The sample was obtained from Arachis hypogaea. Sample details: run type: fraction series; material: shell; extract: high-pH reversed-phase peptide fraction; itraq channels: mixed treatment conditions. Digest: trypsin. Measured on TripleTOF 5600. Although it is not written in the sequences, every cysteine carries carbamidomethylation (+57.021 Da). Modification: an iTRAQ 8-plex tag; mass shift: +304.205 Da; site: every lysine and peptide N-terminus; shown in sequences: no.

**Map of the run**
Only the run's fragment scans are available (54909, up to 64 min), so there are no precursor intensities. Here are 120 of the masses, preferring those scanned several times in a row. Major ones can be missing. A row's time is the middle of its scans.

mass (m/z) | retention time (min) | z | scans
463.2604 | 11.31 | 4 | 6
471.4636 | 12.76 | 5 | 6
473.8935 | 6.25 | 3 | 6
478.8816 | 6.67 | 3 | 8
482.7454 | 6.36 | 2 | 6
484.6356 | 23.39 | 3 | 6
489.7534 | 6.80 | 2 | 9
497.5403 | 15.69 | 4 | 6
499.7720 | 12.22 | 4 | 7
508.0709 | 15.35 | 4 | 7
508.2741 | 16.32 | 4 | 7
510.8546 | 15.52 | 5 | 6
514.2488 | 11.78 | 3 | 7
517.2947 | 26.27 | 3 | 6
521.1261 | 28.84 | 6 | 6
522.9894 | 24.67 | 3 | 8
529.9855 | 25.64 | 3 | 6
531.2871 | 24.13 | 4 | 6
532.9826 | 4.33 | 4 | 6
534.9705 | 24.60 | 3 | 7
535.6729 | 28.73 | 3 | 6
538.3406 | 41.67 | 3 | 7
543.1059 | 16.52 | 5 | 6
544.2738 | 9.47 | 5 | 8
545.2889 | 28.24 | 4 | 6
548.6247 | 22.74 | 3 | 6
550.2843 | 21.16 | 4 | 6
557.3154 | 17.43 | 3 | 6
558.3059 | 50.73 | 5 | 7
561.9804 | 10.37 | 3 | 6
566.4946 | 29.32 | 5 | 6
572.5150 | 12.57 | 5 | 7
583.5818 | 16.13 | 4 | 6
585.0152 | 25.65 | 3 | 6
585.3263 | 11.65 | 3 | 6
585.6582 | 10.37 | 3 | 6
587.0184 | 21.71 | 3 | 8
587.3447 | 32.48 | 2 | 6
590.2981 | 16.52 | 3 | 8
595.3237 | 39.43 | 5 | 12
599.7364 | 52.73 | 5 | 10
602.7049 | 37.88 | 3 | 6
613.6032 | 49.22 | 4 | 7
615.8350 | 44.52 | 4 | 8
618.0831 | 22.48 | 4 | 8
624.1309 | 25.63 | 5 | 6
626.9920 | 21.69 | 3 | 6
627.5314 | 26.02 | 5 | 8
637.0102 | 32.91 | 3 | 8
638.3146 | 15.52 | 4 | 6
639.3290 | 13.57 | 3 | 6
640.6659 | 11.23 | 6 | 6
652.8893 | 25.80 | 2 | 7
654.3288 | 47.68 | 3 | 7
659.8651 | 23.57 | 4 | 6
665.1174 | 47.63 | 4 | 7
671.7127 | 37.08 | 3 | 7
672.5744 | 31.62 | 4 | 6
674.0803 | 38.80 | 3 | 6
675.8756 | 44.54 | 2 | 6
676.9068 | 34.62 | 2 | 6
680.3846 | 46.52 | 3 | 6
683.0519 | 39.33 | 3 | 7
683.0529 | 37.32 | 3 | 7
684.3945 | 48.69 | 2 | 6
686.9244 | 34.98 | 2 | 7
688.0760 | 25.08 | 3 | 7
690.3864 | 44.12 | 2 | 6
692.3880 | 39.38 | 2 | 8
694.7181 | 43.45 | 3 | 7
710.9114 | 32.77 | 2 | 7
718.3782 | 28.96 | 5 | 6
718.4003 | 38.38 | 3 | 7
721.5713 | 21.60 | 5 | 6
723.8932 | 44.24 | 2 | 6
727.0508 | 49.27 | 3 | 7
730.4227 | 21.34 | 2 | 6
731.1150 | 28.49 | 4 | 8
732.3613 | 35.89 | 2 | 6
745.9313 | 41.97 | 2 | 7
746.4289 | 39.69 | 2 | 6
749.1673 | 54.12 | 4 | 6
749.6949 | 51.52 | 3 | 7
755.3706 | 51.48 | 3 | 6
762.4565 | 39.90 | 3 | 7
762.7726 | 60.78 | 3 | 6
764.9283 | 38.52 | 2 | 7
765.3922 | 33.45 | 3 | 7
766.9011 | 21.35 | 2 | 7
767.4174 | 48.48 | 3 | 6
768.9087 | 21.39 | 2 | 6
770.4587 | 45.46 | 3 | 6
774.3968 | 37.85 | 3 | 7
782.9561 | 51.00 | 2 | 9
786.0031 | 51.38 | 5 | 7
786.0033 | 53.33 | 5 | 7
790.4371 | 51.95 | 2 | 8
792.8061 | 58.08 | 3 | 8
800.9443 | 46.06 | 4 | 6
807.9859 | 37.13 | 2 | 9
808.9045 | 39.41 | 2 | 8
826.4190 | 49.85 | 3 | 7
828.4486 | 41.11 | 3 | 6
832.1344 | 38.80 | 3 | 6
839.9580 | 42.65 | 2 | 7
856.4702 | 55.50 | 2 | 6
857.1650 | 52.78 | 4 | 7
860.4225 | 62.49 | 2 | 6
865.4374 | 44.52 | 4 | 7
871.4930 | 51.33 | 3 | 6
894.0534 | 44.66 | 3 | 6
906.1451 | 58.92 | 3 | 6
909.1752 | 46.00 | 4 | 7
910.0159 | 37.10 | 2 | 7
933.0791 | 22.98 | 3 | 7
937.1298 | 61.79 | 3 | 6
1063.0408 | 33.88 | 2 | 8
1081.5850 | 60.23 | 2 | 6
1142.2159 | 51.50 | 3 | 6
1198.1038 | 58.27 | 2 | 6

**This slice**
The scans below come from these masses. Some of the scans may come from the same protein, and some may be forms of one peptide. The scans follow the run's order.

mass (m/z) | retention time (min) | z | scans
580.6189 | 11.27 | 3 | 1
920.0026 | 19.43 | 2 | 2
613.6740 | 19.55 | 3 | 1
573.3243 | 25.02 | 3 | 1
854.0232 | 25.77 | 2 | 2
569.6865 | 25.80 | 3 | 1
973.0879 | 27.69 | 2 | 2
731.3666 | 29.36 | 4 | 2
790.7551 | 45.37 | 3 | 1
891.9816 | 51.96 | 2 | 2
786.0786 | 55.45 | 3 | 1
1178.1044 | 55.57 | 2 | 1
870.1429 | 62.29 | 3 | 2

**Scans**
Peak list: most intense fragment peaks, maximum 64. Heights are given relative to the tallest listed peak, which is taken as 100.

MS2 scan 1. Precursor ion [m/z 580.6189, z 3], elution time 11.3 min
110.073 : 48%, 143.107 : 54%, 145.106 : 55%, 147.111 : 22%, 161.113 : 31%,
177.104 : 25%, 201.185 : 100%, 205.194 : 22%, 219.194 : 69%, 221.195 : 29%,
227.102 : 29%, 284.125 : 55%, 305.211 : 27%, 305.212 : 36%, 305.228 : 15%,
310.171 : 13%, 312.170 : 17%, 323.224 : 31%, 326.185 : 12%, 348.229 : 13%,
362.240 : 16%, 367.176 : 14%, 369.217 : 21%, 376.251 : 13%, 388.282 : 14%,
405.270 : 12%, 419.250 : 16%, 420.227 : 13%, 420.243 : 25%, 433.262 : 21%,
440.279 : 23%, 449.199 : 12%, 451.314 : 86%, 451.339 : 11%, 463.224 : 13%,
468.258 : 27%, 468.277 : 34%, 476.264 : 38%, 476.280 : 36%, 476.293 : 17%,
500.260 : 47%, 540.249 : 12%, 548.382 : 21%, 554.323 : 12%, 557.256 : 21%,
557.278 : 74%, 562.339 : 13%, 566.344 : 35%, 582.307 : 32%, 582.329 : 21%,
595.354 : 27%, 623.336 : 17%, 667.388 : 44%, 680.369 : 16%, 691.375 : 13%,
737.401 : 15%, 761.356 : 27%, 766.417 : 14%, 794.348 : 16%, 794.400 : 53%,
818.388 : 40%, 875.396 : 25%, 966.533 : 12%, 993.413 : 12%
Labelled peaks: {"557.278": "y7", "794.400": "b7", "500.260": "y6", "818.388": "y10", "476.280": "b3", "305.212": "cleaved tag", "761.356": "y9", "595.354": "a4", "875.396": "y11", "623.336": "b4", "312.170": "y3-NH3", "680.369": "b5", "419.250": "b2", "362.240": "b1", "737.401": "b6", "766.417": "a7", "540.249": "y7-NH3"}
Peptide call: GGGFGGGAGGGFGGGGGPR
Reliability: almost certain, 99%
From: Glycine-rich cell wall structural protein (Ahy_A03g015681, A0A445E139)

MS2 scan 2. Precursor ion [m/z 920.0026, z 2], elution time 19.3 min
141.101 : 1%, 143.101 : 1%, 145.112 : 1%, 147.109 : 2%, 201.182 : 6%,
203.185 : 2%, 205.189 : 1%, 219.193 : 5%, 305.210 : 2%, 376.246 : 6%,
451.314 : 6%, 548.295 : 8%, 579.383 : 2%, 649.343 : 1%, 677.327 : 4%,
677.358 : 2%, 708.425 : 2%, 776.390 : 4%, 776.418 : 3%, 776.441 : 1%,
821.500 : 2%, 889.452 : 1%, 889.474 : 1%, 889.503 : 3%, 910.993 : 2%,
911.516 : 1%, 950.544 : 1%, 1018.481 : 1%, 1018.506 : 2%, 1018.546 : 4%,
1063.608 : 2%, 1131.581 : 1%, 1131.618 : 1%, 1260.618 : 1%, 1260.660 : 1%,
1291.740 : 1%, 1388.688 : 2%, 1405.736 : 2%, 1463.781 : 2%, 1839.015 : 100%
Labelled peaks: {"548.295": "b3", "376.246": "b1", "451.314": "y1", "677.327": "b4", "1018.546": "b7", "776.418": "b5", "889.503": "b6", "708.425": "y3", "579.383": "y2", "1463.781": "y10", "305.210": "cleaved tag", "821.500": "y4", "1131.618": "b8", "950.544": "y5", "1260.660": "b9", "649.343": "a4", "911.516": "p-NH3(2+)", "1291.740": "y8"}
Peptide call: AGDEVLEIEQK
Reliability: almost certain, 99%
From: Uncharacterized protein (Ahy_A01g000080, A0A445EJD7)

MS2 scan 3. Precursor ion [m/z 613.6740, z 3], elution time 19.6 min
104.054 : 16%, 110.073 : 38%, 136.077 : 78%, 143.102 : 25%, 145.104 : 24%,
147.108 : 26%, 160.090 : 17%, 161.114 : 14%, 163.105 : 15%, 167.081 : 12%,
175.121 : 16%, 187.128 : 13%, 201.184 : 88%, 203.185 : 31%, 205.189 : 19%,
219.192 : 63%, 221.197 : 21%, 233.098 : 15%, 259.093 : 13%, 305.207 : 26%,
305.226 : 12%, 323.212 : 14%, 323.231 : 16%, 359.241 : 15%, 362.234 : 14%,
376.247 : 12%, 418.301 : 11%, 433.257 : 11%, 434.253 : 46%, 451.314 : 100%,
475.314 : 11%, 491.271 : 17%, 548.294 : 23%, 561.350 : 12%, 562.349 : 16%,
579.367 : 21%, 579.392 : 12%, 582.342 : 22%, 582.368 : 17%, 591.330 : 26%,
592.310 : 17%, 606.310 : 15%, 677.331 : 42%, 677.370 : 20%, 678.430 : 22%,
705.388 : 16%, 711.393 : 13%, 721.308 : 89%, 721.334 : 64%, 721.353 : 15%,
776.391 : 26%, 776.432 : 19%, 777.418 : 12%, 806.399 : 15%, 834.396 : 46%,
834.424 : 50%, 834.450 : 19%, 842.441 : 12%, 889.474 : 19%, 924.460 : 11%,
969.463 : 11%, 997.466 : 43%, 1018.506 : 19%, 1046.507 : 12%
Same neutral mass as scan 2, in a different charge state and at about the same time. Shared peaks include scan 2's b1, b3, b4 and y1.
Labelled peaks: {"451.314": "y1", "677.331": "b4", "548.294": "b3", "579.367": "y2", "562.349": "y2-NH3", "376.247": "b1"}
Peptide call: AGDEVLEIEQK
Reliability: highly likely, 90%
From: Uncharacterized protein (Ahy_A01g000080, A0A445EJD7)

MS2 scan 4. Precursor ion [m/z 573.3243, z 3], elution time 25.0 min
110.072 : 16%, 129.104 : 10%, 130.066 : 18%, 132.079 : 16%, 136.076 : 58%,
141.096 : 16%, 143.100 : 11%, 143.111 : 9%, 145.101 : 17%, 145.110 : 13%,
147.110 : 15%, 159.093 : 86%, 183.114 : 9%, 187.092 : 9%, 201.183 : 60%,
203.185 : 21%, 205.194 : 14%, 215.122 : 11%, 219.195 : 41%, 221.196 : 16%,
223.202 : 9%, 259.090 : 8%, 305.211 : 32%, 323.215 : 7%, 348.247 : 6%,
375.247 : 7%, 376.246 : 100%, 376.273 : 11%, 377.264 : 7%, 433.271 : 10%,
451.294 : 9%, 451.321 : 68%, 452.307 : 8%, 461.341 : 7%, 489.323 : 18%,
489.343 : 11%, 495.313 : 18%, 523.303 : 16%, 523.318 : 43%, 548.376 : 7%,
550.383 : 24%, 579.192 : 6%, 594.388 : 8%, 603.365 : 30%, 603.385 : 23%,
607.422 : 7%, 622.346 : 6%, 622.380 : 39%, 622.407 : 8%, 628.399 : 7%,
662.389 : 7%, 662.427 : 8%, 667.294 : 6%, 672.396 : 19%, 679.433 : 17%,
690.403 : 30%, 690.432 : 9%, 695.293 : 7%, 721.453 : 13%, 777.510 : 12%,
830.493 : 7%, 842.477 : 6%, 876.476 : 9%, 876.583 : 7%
Labelled peaks: {"376.246": "b1", "159.093": "immonium W", "451.321": "y1", "136.076": "immonium Y", "305.211": "cleaved tag", "690.403": "b4", "550.383": "y2", "603.385": "b3", "672.396": "b4-H2O", "679.433": "y3", "489.343": "b2", "876.476": "b5", "461.341": "a2", "662.389": "y3-NH3", "348.247": "a1", "842.477": "y4"}
Peptide call: ALNSWYEVK
Reliability: almost certain, 99%
From: Expp1 protein (Ahy_A02g005734, A0A445E7Q2)

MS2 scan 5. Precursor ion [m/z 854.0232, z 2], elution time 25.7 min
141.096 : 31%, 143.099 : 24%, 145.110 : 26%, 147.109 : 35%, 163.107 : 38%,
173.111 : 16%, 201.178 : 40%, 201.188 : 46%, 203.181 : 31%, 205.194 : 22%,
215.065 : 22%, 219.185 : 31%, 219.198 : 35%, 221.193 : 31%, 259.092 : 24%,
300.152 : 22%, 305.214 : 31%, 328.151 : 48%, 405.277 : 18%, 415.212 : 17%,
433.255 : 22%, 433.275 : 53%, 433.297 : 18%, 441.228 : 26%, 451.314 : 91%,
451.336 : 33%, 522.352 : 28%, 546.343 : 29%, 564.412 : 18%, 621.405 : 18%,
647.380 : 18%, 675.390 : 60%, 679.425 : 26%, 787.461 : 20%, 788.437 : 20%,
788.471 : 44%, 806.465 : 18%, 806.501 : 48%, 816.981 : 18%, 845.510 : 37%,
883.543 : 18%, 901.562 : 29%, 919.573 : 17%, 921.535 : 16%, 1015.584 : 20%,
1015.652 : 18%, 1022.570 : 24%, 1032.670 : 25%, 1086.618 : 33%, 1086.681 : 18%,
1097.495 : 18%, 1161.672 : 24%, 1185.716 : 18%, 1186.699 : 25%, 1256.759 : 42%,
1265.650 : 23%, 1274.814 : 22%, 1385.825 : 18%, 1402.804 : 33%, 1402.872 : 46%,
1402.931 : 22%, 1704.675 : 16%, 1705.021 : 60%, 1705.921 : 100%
Labelled peaks: {"451.314": "y1", "675.390": "b3", "433.275": "b1", "806.501": "y5", "788.471": "b4", "1256.759": "b9", "845.510": "p-NH3(2+)", "305.214": "cleaved tag", "901.562": "b5", "522.352": "y2", "1032.670": "y7", "1274.814": "y9", "883.543": "b5-H2O", "405.277": "a1", "1015.652": "y7-NH3", "1185.716": "b8", "919.573": "y6"}
Peptide call: QLELINAVAK
Reliability: almost certain, 99%
From: Fibronectin type III-like domain-containing protein (Ahy_A07g033557, A0A445C9U1)

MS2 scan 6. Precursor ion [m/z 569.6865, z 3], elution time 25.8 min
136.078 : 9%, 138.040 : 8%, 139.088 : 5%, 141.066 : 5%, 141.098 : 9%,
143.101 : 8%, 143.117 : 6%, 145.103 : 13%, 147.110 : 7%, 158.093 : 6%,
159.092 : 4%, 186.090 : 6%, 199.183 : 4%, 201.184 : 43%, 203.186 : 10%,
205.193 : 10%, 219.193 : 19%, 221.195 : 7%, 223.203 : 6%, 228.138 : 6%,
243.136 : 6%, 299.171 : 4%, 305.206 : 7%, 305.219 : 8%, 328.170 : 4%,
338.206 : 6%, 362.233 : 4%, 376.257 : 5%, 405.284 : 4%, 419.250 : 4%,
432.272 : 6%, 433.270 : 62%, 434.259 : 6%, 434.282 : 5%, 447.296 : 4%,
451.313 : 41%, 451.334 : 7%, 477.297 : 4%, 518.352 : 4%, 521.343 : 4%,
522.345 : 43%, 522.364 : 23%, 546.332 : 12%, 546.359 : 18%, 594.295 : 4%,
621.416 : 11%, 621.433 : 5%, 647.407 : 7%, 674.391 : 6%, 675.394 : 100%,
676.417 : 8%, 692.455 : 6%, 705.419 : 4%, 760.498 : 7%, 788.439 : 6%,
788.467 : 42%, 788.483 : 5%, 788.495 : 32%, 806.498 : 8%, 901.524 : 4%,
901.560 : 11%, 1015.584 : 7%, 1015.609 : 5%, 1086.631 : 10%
Same neutral mass as scan 5, at another charge and at about the same time. The peaks in common include scan 5's b1, b3, b4, b5, y1, y2 and y5.
Labelled peaks: {"675.394": "b3", "433.270": "b1", "451.313": "y1", "522.364": "y2", "546.359": "b2", "621.416": "y3", "901.560": "b5", "1086.631": "b7", "806.498": "y5", "647.407": "a3", "692.455": "y4", "434.282": "y1-NH3", "788.483": "b4", "1015.609": "b6", "299.171": "int. INA", "405.284": "a1", "518.352": "a2"}
Peptide call: QLELINAVAK
Reliability: almost certain, 99%
From: Fibronectin type III-like domain-containing protein (Ahy_A07g033557, A0A445C9U1)

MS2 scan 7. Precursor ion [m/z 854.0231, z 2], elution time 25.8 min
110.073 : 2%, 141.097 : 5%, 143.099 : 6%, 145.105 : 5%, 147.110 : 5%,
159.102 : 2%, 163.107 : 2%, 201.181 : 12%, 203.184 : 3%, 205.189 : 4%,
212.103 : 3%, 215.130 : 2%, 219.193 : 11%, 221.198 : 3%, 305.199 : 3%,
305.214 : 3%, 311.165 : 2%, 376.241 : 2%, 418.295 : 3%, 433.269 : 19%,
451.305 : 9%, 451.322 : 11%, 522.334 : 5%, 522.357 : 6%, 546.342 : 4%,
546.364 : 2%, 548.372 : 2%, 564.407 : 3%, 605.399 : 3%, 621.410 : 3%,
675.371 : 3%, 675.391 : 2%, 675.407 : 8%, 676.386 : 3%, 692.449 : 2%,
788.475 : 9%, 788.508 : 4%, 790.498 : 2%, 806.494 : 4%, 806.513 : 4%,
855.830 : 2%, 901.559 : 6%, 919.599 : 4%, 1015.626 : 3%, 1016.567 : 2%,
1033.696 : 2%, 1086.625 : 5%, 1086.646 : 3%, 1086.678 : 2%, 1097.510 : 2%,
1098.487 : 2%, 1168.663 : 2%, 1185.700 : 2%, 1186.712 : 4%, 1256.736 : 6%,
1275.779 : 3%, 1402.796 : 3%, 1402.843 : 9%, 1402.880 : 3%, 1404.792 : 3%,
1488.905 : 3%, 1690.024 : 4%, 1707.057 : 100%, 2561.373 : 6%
Same precursor as scan 5 and at about the same time. Recurring here: scan 5's b3, b4, b5, b8, b9, y1, y2 and y5.
Labelled peaks: {"1707.057": "p", "433.269": "b1", "451.322": "y1", "788.475": "b4", "522.357": "y2", "901.559": "b5", "1256.736": "b9", "919.599": "y6", "806.513": "y5", "305.214": "cleaved tag", "1015.626": "b6", "1086.646": "b7", "692.449": "y4", "1185.700": "b8", "546.364": "b2", "675.391": "b3"}
Peptide call: QLELINAVAK
Reliability: almost certain, 99%
From: Fibronectin type III-like domain-containing protein (Ahy_A07g033557, A0A445C9U1)

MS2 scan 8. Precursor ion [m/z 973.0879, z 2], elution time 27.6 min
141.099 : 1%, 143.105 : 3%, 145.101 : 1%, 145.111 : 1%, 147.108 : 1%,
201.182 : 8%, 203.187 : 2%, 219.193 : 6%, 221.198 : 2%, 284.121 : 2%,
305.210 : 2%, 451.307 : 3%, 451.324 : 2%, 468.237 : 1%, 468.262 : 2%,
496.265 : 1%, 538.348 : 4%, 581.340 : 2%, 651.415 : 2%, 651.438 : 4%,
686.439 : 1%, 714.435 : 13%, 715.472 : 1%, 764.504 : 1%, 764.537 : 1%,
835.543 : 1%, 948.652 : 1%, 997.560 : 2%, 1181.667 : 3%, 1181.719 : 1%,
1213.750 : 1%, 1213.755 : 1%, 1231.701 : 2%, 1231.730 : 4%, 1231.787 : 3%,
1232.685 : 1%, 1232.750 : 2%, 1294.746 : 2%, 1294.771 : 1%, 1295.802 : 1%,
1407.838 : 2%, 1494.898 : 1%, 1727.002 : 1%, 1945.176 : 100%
Labelled peaks: {"538.348": "y2", "651.438": "y3", "1181.667": "b4", "451.324": "y1", "1407.838": "b6", "764.504": "y4", "1294.771": "b5", "1494.898": "b7"}
Peptide call: EWKELISK
Reliability: about even, 55%
Alternative assignments: none of these [about even, 45%]
From: Protein SIEVE ELEMENT OCCLUSION B (Ahy_A04g021609, A0A445DKY4), if the peptide is right

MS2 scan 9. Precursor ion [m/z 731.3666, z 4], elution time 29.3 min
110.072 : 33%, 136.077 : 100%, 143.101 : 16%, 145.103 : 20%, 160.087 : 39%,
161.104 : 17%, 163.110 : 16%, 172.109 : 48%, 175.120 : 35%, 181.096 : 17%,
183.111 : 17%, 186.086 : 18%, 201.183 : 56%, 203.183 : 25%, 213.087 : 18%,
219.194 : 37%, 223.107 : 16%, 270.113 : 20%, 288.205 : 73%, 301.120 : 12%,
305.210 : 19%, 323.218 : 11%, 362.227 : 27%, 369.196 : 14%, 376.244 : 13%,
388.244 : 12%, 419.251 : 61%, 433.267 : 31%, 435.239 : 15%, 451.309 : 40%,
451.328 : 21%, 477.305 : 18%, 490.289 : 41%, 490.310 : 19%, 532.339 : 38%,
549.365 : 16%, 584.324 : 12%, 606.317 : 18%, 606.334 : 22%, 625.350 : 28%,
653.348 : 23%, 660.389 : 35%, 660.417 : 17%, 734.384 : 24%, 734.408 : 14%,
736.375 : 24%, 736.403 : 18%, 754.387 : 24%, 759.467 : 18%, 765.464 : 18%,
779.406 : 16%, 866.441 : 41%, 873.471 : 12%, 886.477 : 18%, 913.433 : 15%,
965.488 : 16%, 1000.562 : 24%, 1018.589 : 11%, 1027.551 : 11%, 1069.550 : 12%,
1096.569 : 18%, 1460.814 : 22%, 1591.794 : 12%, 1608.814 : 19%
Labelled peaks: {"136.077": "immonium Y", "490.289": "b3", "451.309": "y1", "110.072": "immonium H", "433.267": "b2", "625.350": "a4", "362.227": "b1", "736.375": "b5-H2O", "754.387": "b5", "653.348": "b4", "305.210": "cleaved tag", "1608.814": "y11", "765.464": "y4", "1591.794": "y11-NH3"}
Peptide call: GAGYTFGQDISEQFNHTNSLK
Reliability: highly likely, 90%
Alternative assignments: NLQVTASYPDGQSYQVSYNVDLR selected as M+1 [less likely, 5%]
More than one sequence is compatible with the scan.
From: Serine/threonine-protein phosphatase (Ahy_A06g026928, A0A445CM50)

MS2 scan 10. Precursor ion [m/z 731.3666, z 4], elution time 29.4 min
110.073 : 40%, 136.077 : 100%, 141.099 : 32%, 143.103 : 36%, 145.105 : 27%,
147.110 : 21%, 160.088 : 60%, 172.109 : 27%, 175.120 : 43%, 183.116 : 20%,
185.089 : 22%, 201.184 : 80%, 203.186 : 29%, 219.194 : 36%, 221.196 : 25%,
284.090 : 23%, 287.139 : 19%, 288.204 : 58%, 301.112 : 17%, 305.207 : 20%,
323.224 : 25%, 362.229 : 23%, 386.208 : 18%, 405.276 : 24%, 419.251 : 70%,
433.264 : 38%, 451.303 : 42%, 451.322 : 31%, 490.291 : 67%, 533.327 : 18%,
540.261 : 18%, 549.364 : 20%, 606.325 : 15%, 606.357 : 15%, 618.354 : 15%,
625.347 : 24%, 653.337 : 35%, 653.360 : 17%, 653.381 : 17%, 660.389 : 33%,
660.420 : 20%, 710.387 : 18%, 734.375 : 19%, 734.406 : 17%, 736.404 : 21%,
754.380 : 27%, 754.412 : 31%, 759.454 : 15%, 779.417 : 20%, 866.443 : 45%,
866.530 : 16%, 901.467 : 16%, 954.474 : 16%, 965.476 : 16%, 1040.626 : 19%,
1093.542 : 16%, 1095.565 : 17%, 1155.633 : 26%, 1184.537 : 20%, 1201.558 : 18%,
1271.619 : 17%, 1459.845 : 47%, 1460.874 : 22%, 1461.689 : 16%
Same precursor as scan 9 and at about the same time. Shared peaks include scan 9's b1, b2, b3 and b4.
Labelled peaks: {"136.077": "immonium Y", "490.291": "b3", "110.073": "immonium H", "433.264": "b2", "754.412": "b5", "451.322": "y1", "405.276": "a2", "362.229": "b1", "736.404": "b5-H2O", "1184.537": "b9-NH3", "1201.558": "b9", "653.360": "b4", "301.112": "int. GQD", "901.467": "b6", "866.530": "y5"}
Peptide call: GAGYTFGQDISEQFNHTNSLK
Reliability: highly likely, 90%
From: Serine/threonine-protein phosphatase (Ahy_A06g026928, A0A445CM50)

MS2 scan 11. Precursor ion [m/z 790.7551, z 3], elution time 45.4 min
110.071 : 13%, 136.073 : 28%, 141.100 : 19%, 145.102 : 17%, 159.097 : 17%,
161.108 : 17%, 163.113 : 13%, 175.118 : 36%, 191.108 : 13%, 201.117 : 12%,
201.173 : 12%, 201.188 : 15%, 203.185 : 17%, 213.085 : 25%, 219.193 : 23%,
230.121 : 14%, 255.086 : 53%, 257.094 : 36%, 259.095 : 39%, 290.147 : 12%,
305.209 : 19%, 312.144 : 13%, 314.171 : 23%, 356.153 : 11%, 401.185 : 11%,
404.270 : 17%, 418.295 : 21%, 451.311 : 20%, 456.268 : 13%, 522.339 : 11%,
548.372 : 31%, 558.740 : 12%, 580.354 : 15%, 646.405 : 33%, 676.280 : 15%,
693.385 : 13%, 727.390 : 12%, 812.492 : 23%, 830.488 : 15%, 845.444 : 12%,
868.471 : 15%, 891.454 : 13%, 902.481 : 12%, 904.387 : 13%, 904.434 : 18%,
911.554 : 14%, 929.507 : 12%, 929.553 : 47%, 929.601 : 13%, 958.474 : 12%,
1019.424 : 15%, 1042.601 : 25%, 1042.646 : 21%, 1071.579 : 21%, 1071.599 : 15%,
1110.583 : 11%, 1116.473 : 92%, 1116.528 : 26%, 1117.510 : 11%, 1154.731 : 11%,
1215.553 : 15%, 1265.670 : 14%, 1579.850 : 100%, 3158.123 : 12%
Labelled peaks: {"1116.473": "y10", "929.553": "b6", "175.118": "y1", "646.405": "b3", "1042.646": "b7", "418.295": "b1", "305.209": "cleaved tag", "1019.424": "y9", "830.488": "b5", "1215.553": "y11", "911.554": "b6-H2O", "290.147": "y2", "558.740": "y10(2+)"}
Peptide call: LLDPSVILVPDVEGSNQDR
Reliability: almost certain, 99%
From: Uncharacterized protein (Ahy_B06g081017, A0A444YJY3)

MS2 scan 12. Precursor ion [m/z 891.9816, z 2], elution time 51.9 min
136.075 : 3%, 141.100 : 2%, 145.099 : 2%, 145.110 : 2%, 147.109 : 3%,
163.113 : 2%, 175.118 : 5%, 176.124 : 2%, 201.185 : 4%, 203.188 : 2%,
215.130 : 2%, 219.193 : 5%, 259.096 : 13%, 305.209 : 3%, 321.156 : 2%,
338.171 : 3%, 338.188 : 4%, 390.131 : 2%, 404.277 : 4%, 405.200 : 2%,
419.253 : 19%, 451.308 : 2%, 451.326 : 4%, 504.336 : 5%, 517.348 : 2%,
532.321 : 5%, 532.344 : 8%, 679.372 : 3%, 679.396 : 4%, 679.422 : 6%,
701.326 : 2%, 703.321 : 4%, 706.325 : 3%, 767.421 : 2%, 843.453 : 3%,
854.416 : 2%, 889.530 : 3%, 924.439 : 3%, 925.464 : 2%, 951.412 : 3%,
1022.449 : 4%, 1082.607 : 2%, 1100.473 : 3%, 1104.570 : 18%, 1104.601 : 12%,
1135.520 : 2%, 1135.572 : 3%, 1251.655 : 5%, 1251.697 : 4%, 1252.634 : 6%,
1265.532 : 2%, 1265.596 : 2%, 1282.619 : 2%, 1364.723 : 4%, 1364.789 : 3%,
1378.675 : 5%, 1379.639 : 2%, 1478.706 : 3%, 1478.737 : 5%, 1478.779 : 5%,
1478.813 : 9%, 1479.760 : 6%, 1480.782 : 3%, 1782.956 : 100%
Labelled peaks: {"419.253": "b1", "1104.570": "y9", "532.344": "b2", "504.336": "a2", "175.118": "y1", "1251.655": "y10", "338.188": "y2", "679.396": "b3", "1364.723": "y11", "305.209": "cleaved tag", "136.075": "immonium Y", "889.530": "b5", "321.156": "y2-NH3"}
Peptide call: NIFPIWALGEYR
Reliability: almost certain, 99%
From: Terpene cyclase/mutase family member (Ahy_B10g102393, A0A444X1S1)

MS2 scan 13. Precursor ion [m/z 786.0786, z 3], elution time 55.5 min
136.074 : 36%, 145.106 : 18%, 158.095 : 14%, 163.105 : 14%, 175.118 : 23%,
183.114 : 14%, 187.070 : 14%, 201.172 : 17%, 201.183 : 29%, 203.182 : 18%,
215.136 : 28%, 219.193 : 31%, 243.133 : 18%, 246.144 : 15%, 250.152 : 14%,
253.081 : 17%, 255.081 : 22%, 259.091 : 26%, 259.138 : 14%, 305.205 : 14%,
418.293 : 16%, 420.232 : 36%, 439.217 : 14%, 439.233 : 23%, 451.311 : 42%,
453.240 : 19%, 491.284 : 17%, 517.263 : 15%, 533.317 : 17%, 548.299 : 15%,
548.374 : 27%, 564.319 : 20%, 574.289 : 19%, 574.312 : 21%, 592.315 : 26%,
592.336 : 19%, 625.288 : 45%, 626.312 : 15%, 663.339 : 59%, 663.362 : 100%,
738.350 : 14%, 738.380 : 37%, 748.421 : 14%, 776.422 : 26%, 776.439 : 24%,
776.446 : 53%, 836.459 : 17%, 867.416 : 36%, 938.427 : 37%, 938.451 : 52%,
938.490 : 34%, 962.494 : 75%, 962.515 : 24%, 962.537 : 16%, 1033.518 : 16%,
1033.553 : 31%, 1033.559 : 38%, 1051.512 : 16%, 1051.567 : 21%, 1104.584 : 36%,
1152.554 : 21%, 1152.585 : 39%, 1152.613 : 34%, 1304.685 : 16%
Labelled peaks: {"663.362": "b4", "776.446": "b5", "938.451": "y8", "625.288": "y5", "1152.585": "y10", "738.380": "y6", "136.074": "immonium Y", "867.416": "y7", "420.232": "b1", "1104.584": "b9", "1033.553": "b8", "215.136": "int. TL", "592.315": "b3", "962.515": "b7", "175.118": "y1", "439.233": "y3", "574.312": "b3-H2O", "564.319": "a3", "243.133": "int. LE", "491.284": "b2", "1033.518": "y9-H2O", "1304.685": "b11", "517.263": "y9-H2O(2+)", "259.138": "y2-NH3", "158.095": "y1-NH3", "187.070": "int. EG"}
Peptide call: DATALEGAAVTLAELGEYTR selected as M+1
Reliability: almost certain, 99%
From: Tetratricopeptide repeat-like domain-containing protein (Ahy_B04g068927, A0A444ZB36)

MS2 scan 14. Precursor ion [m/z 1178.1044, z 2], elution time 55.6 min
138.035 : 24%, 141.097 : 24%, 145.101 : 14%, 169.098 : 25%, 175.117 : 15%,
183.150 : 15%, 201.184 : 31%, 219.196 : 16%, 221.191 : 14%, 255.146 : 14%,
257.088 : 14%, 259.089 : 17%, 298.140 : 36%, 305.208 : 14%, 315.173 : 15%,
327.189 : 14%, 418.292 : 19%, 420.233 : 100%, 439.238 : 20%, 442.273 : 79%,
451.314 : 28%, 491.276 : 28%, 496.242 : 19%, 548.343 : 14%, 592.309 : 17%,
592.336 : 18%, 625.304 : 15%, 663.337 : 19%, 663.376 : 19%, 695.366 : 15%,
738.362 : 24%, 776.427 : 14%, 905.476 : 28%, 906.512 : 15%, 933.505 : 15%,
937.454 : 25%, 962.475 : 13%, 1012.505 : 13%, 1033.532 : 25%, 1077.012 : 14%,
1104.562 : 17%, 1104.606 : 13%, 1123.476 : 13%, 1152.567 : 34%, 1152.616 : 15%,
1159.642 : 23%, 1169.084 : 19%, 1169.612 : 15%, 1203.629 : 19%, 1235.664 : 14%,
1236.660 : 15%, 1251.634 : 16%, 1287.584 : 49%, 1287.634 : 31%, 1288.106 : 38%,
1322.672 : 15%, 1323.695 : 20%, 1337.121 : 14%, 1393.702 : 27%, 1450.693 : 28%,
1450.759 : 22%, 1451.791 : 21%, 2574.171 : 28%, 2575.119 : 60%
Labelled peaks: {"420.233": "b1", "1152.567": "y10", "491.276": "b2", "905.476": "b6", "1393.702": "y13", "1033.532": "b8", "738.362": "y6", "1450.759": "y14", "439.238": "y3", "1203.629": "b10", "1169.084": "p-H2O(2+)", "592.309": "b3", "1251.634": "y11", "175.117": "y1", "1322.672": "y12", "1169.612": "p-NH3(2+)", "625.304": "y5", "305.208": "cleaved tag", "776.427": "b5", "1104.606": "b9"}
Peptide call: DATALEGAAVTLAELGEYTR
Reliability: highly likely, 90%
From: Tetratricopeptide repeat-like domain-containing protein (Ahy_B04g068927, A0A444ZB36)

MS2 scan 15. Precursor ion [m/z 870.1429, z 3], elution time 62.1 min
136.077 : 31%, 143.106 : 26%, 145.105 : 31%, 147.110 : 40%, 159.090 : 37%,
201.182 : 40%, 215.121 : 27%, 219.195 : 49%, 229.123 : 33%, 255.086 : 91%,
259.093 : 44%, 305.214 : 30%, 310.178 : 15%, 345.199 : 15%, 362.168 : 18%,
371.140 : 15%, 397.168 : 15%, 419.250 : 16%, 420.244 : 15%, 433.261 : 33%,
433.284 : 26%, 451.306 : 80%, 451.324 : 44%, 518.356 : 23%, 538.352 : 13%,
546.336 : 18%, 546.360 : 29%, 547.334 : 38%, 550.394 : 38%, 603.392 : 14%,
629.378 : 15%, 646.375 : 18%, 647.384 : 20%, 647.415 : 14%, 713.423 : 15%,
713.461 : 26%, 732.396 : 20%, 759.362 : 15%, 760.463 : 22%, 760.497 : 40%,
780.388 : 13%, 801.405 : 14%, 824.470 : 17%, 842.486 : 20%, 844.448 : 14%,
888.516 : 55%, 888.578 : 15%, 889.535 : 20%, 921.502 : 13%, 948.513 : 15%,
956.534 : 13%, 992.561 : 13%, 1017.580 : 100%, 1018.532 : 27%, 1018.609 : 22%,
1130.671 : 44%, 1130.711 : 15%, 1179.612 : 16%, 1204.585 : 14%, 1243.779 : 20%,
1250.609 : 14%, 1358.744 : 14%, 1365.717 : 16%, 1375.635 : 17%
Labelled peaks: {"1017.580": "b6", "451.324": "y1", "1130.671": "b7", "760.497": "b4", "550.394": "y2", "136.077": "immonium Y", "305.214": "cleaved tag", "546.360": "b2", "433.284": "b1", "713.461": "y3", "518.356": "a2", "842.486": "y4", "1243.779": "b8", "824.470": "y4-H2O", "1365.717": "y8", "647.415": "b3", "956.534": "y5"}
Peptide call: QLTLQELIDFFNEYVK
Reliability: almost certain, 99%
From: Insulin-degrading enzyme-like 1, peroxisomal (Ahy_B06g080261, A0A444YHM6)

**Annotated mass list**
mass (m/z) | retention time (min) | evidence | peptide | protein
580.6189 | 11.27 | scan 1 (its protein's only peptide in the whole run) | GGGFGGGAGGGFGGGGGPR | Glycine-rich cell wall structural protein (A0A445E139) (rests on one peptide)
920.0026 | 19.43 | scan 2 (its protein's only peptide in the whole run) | AGDEVLEIEQK | Uncharacterized protein (A0A445EJD7) (rests on one peptide)
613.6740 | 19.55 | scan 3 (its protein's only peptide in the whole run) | AGDEVLEIEQK | Uncharacterized protein (A0A445EJD7) (rests on one peptide)
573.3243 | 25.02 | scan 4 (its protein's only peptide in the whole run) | ALNSWYEVK | Expp1 protein (A0A445E7Q2) (rests on one peptide)
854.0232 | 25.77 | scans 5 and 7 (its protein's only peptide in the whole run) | QLELINAVAK | Fibronectin type III-like domain-containing protein (A0A445C9U1) (rests on one peptide)
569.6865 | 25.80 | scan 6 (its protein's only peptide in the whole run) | QLELINAVAK | Fibronectin type III-like domain-containing protein (A0A445C9U1) (rests on one peptide)
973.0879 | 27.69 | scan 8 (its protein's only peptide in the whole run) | EWKELISK (uncertain) | Protein SIEVE ELEMENT OCCLUSION B (A0A445DKY4), if the peptide is right (rests on one peptide)
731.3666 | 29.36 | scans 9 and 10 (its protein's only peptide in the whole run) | GAGYTFGQDISEQFNHTNSLK | Serine/threonine-protein phosphatase (A0A445CM50) (rests on one peptide)
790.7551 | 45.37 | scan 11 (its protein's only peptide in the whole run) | LLDPSVILVPDVEGSNQDR | Uncharacterized protein (A0A444YJY3) (rests on one peptide)
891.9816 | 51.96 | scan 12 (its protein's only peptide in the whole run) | NIFPIWALGEYR | Terpene cyclase/mutase family member (A0A444X1S1) (rests on one peptide)
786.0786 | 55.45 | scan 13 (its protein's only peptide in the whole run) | DATALEGAAVTLAELGEYTR selected as M+1 | Tetratricopeptide repeat-like domain-containing protein (A0A444ZB36) (rests on one peptide)
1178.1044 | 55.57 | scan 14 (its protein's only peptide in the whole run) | DATALEGAAVTLAELGEYTR | Tetratricopeptide repeat-like domain-containing protein (A0A444ZB36) (rests on one peptide)
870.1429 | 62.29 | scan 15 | QLTLQELIDFFNEYVK | Insulin-degrading enzyme-like 1, peroxisomal (A0A444YHM6)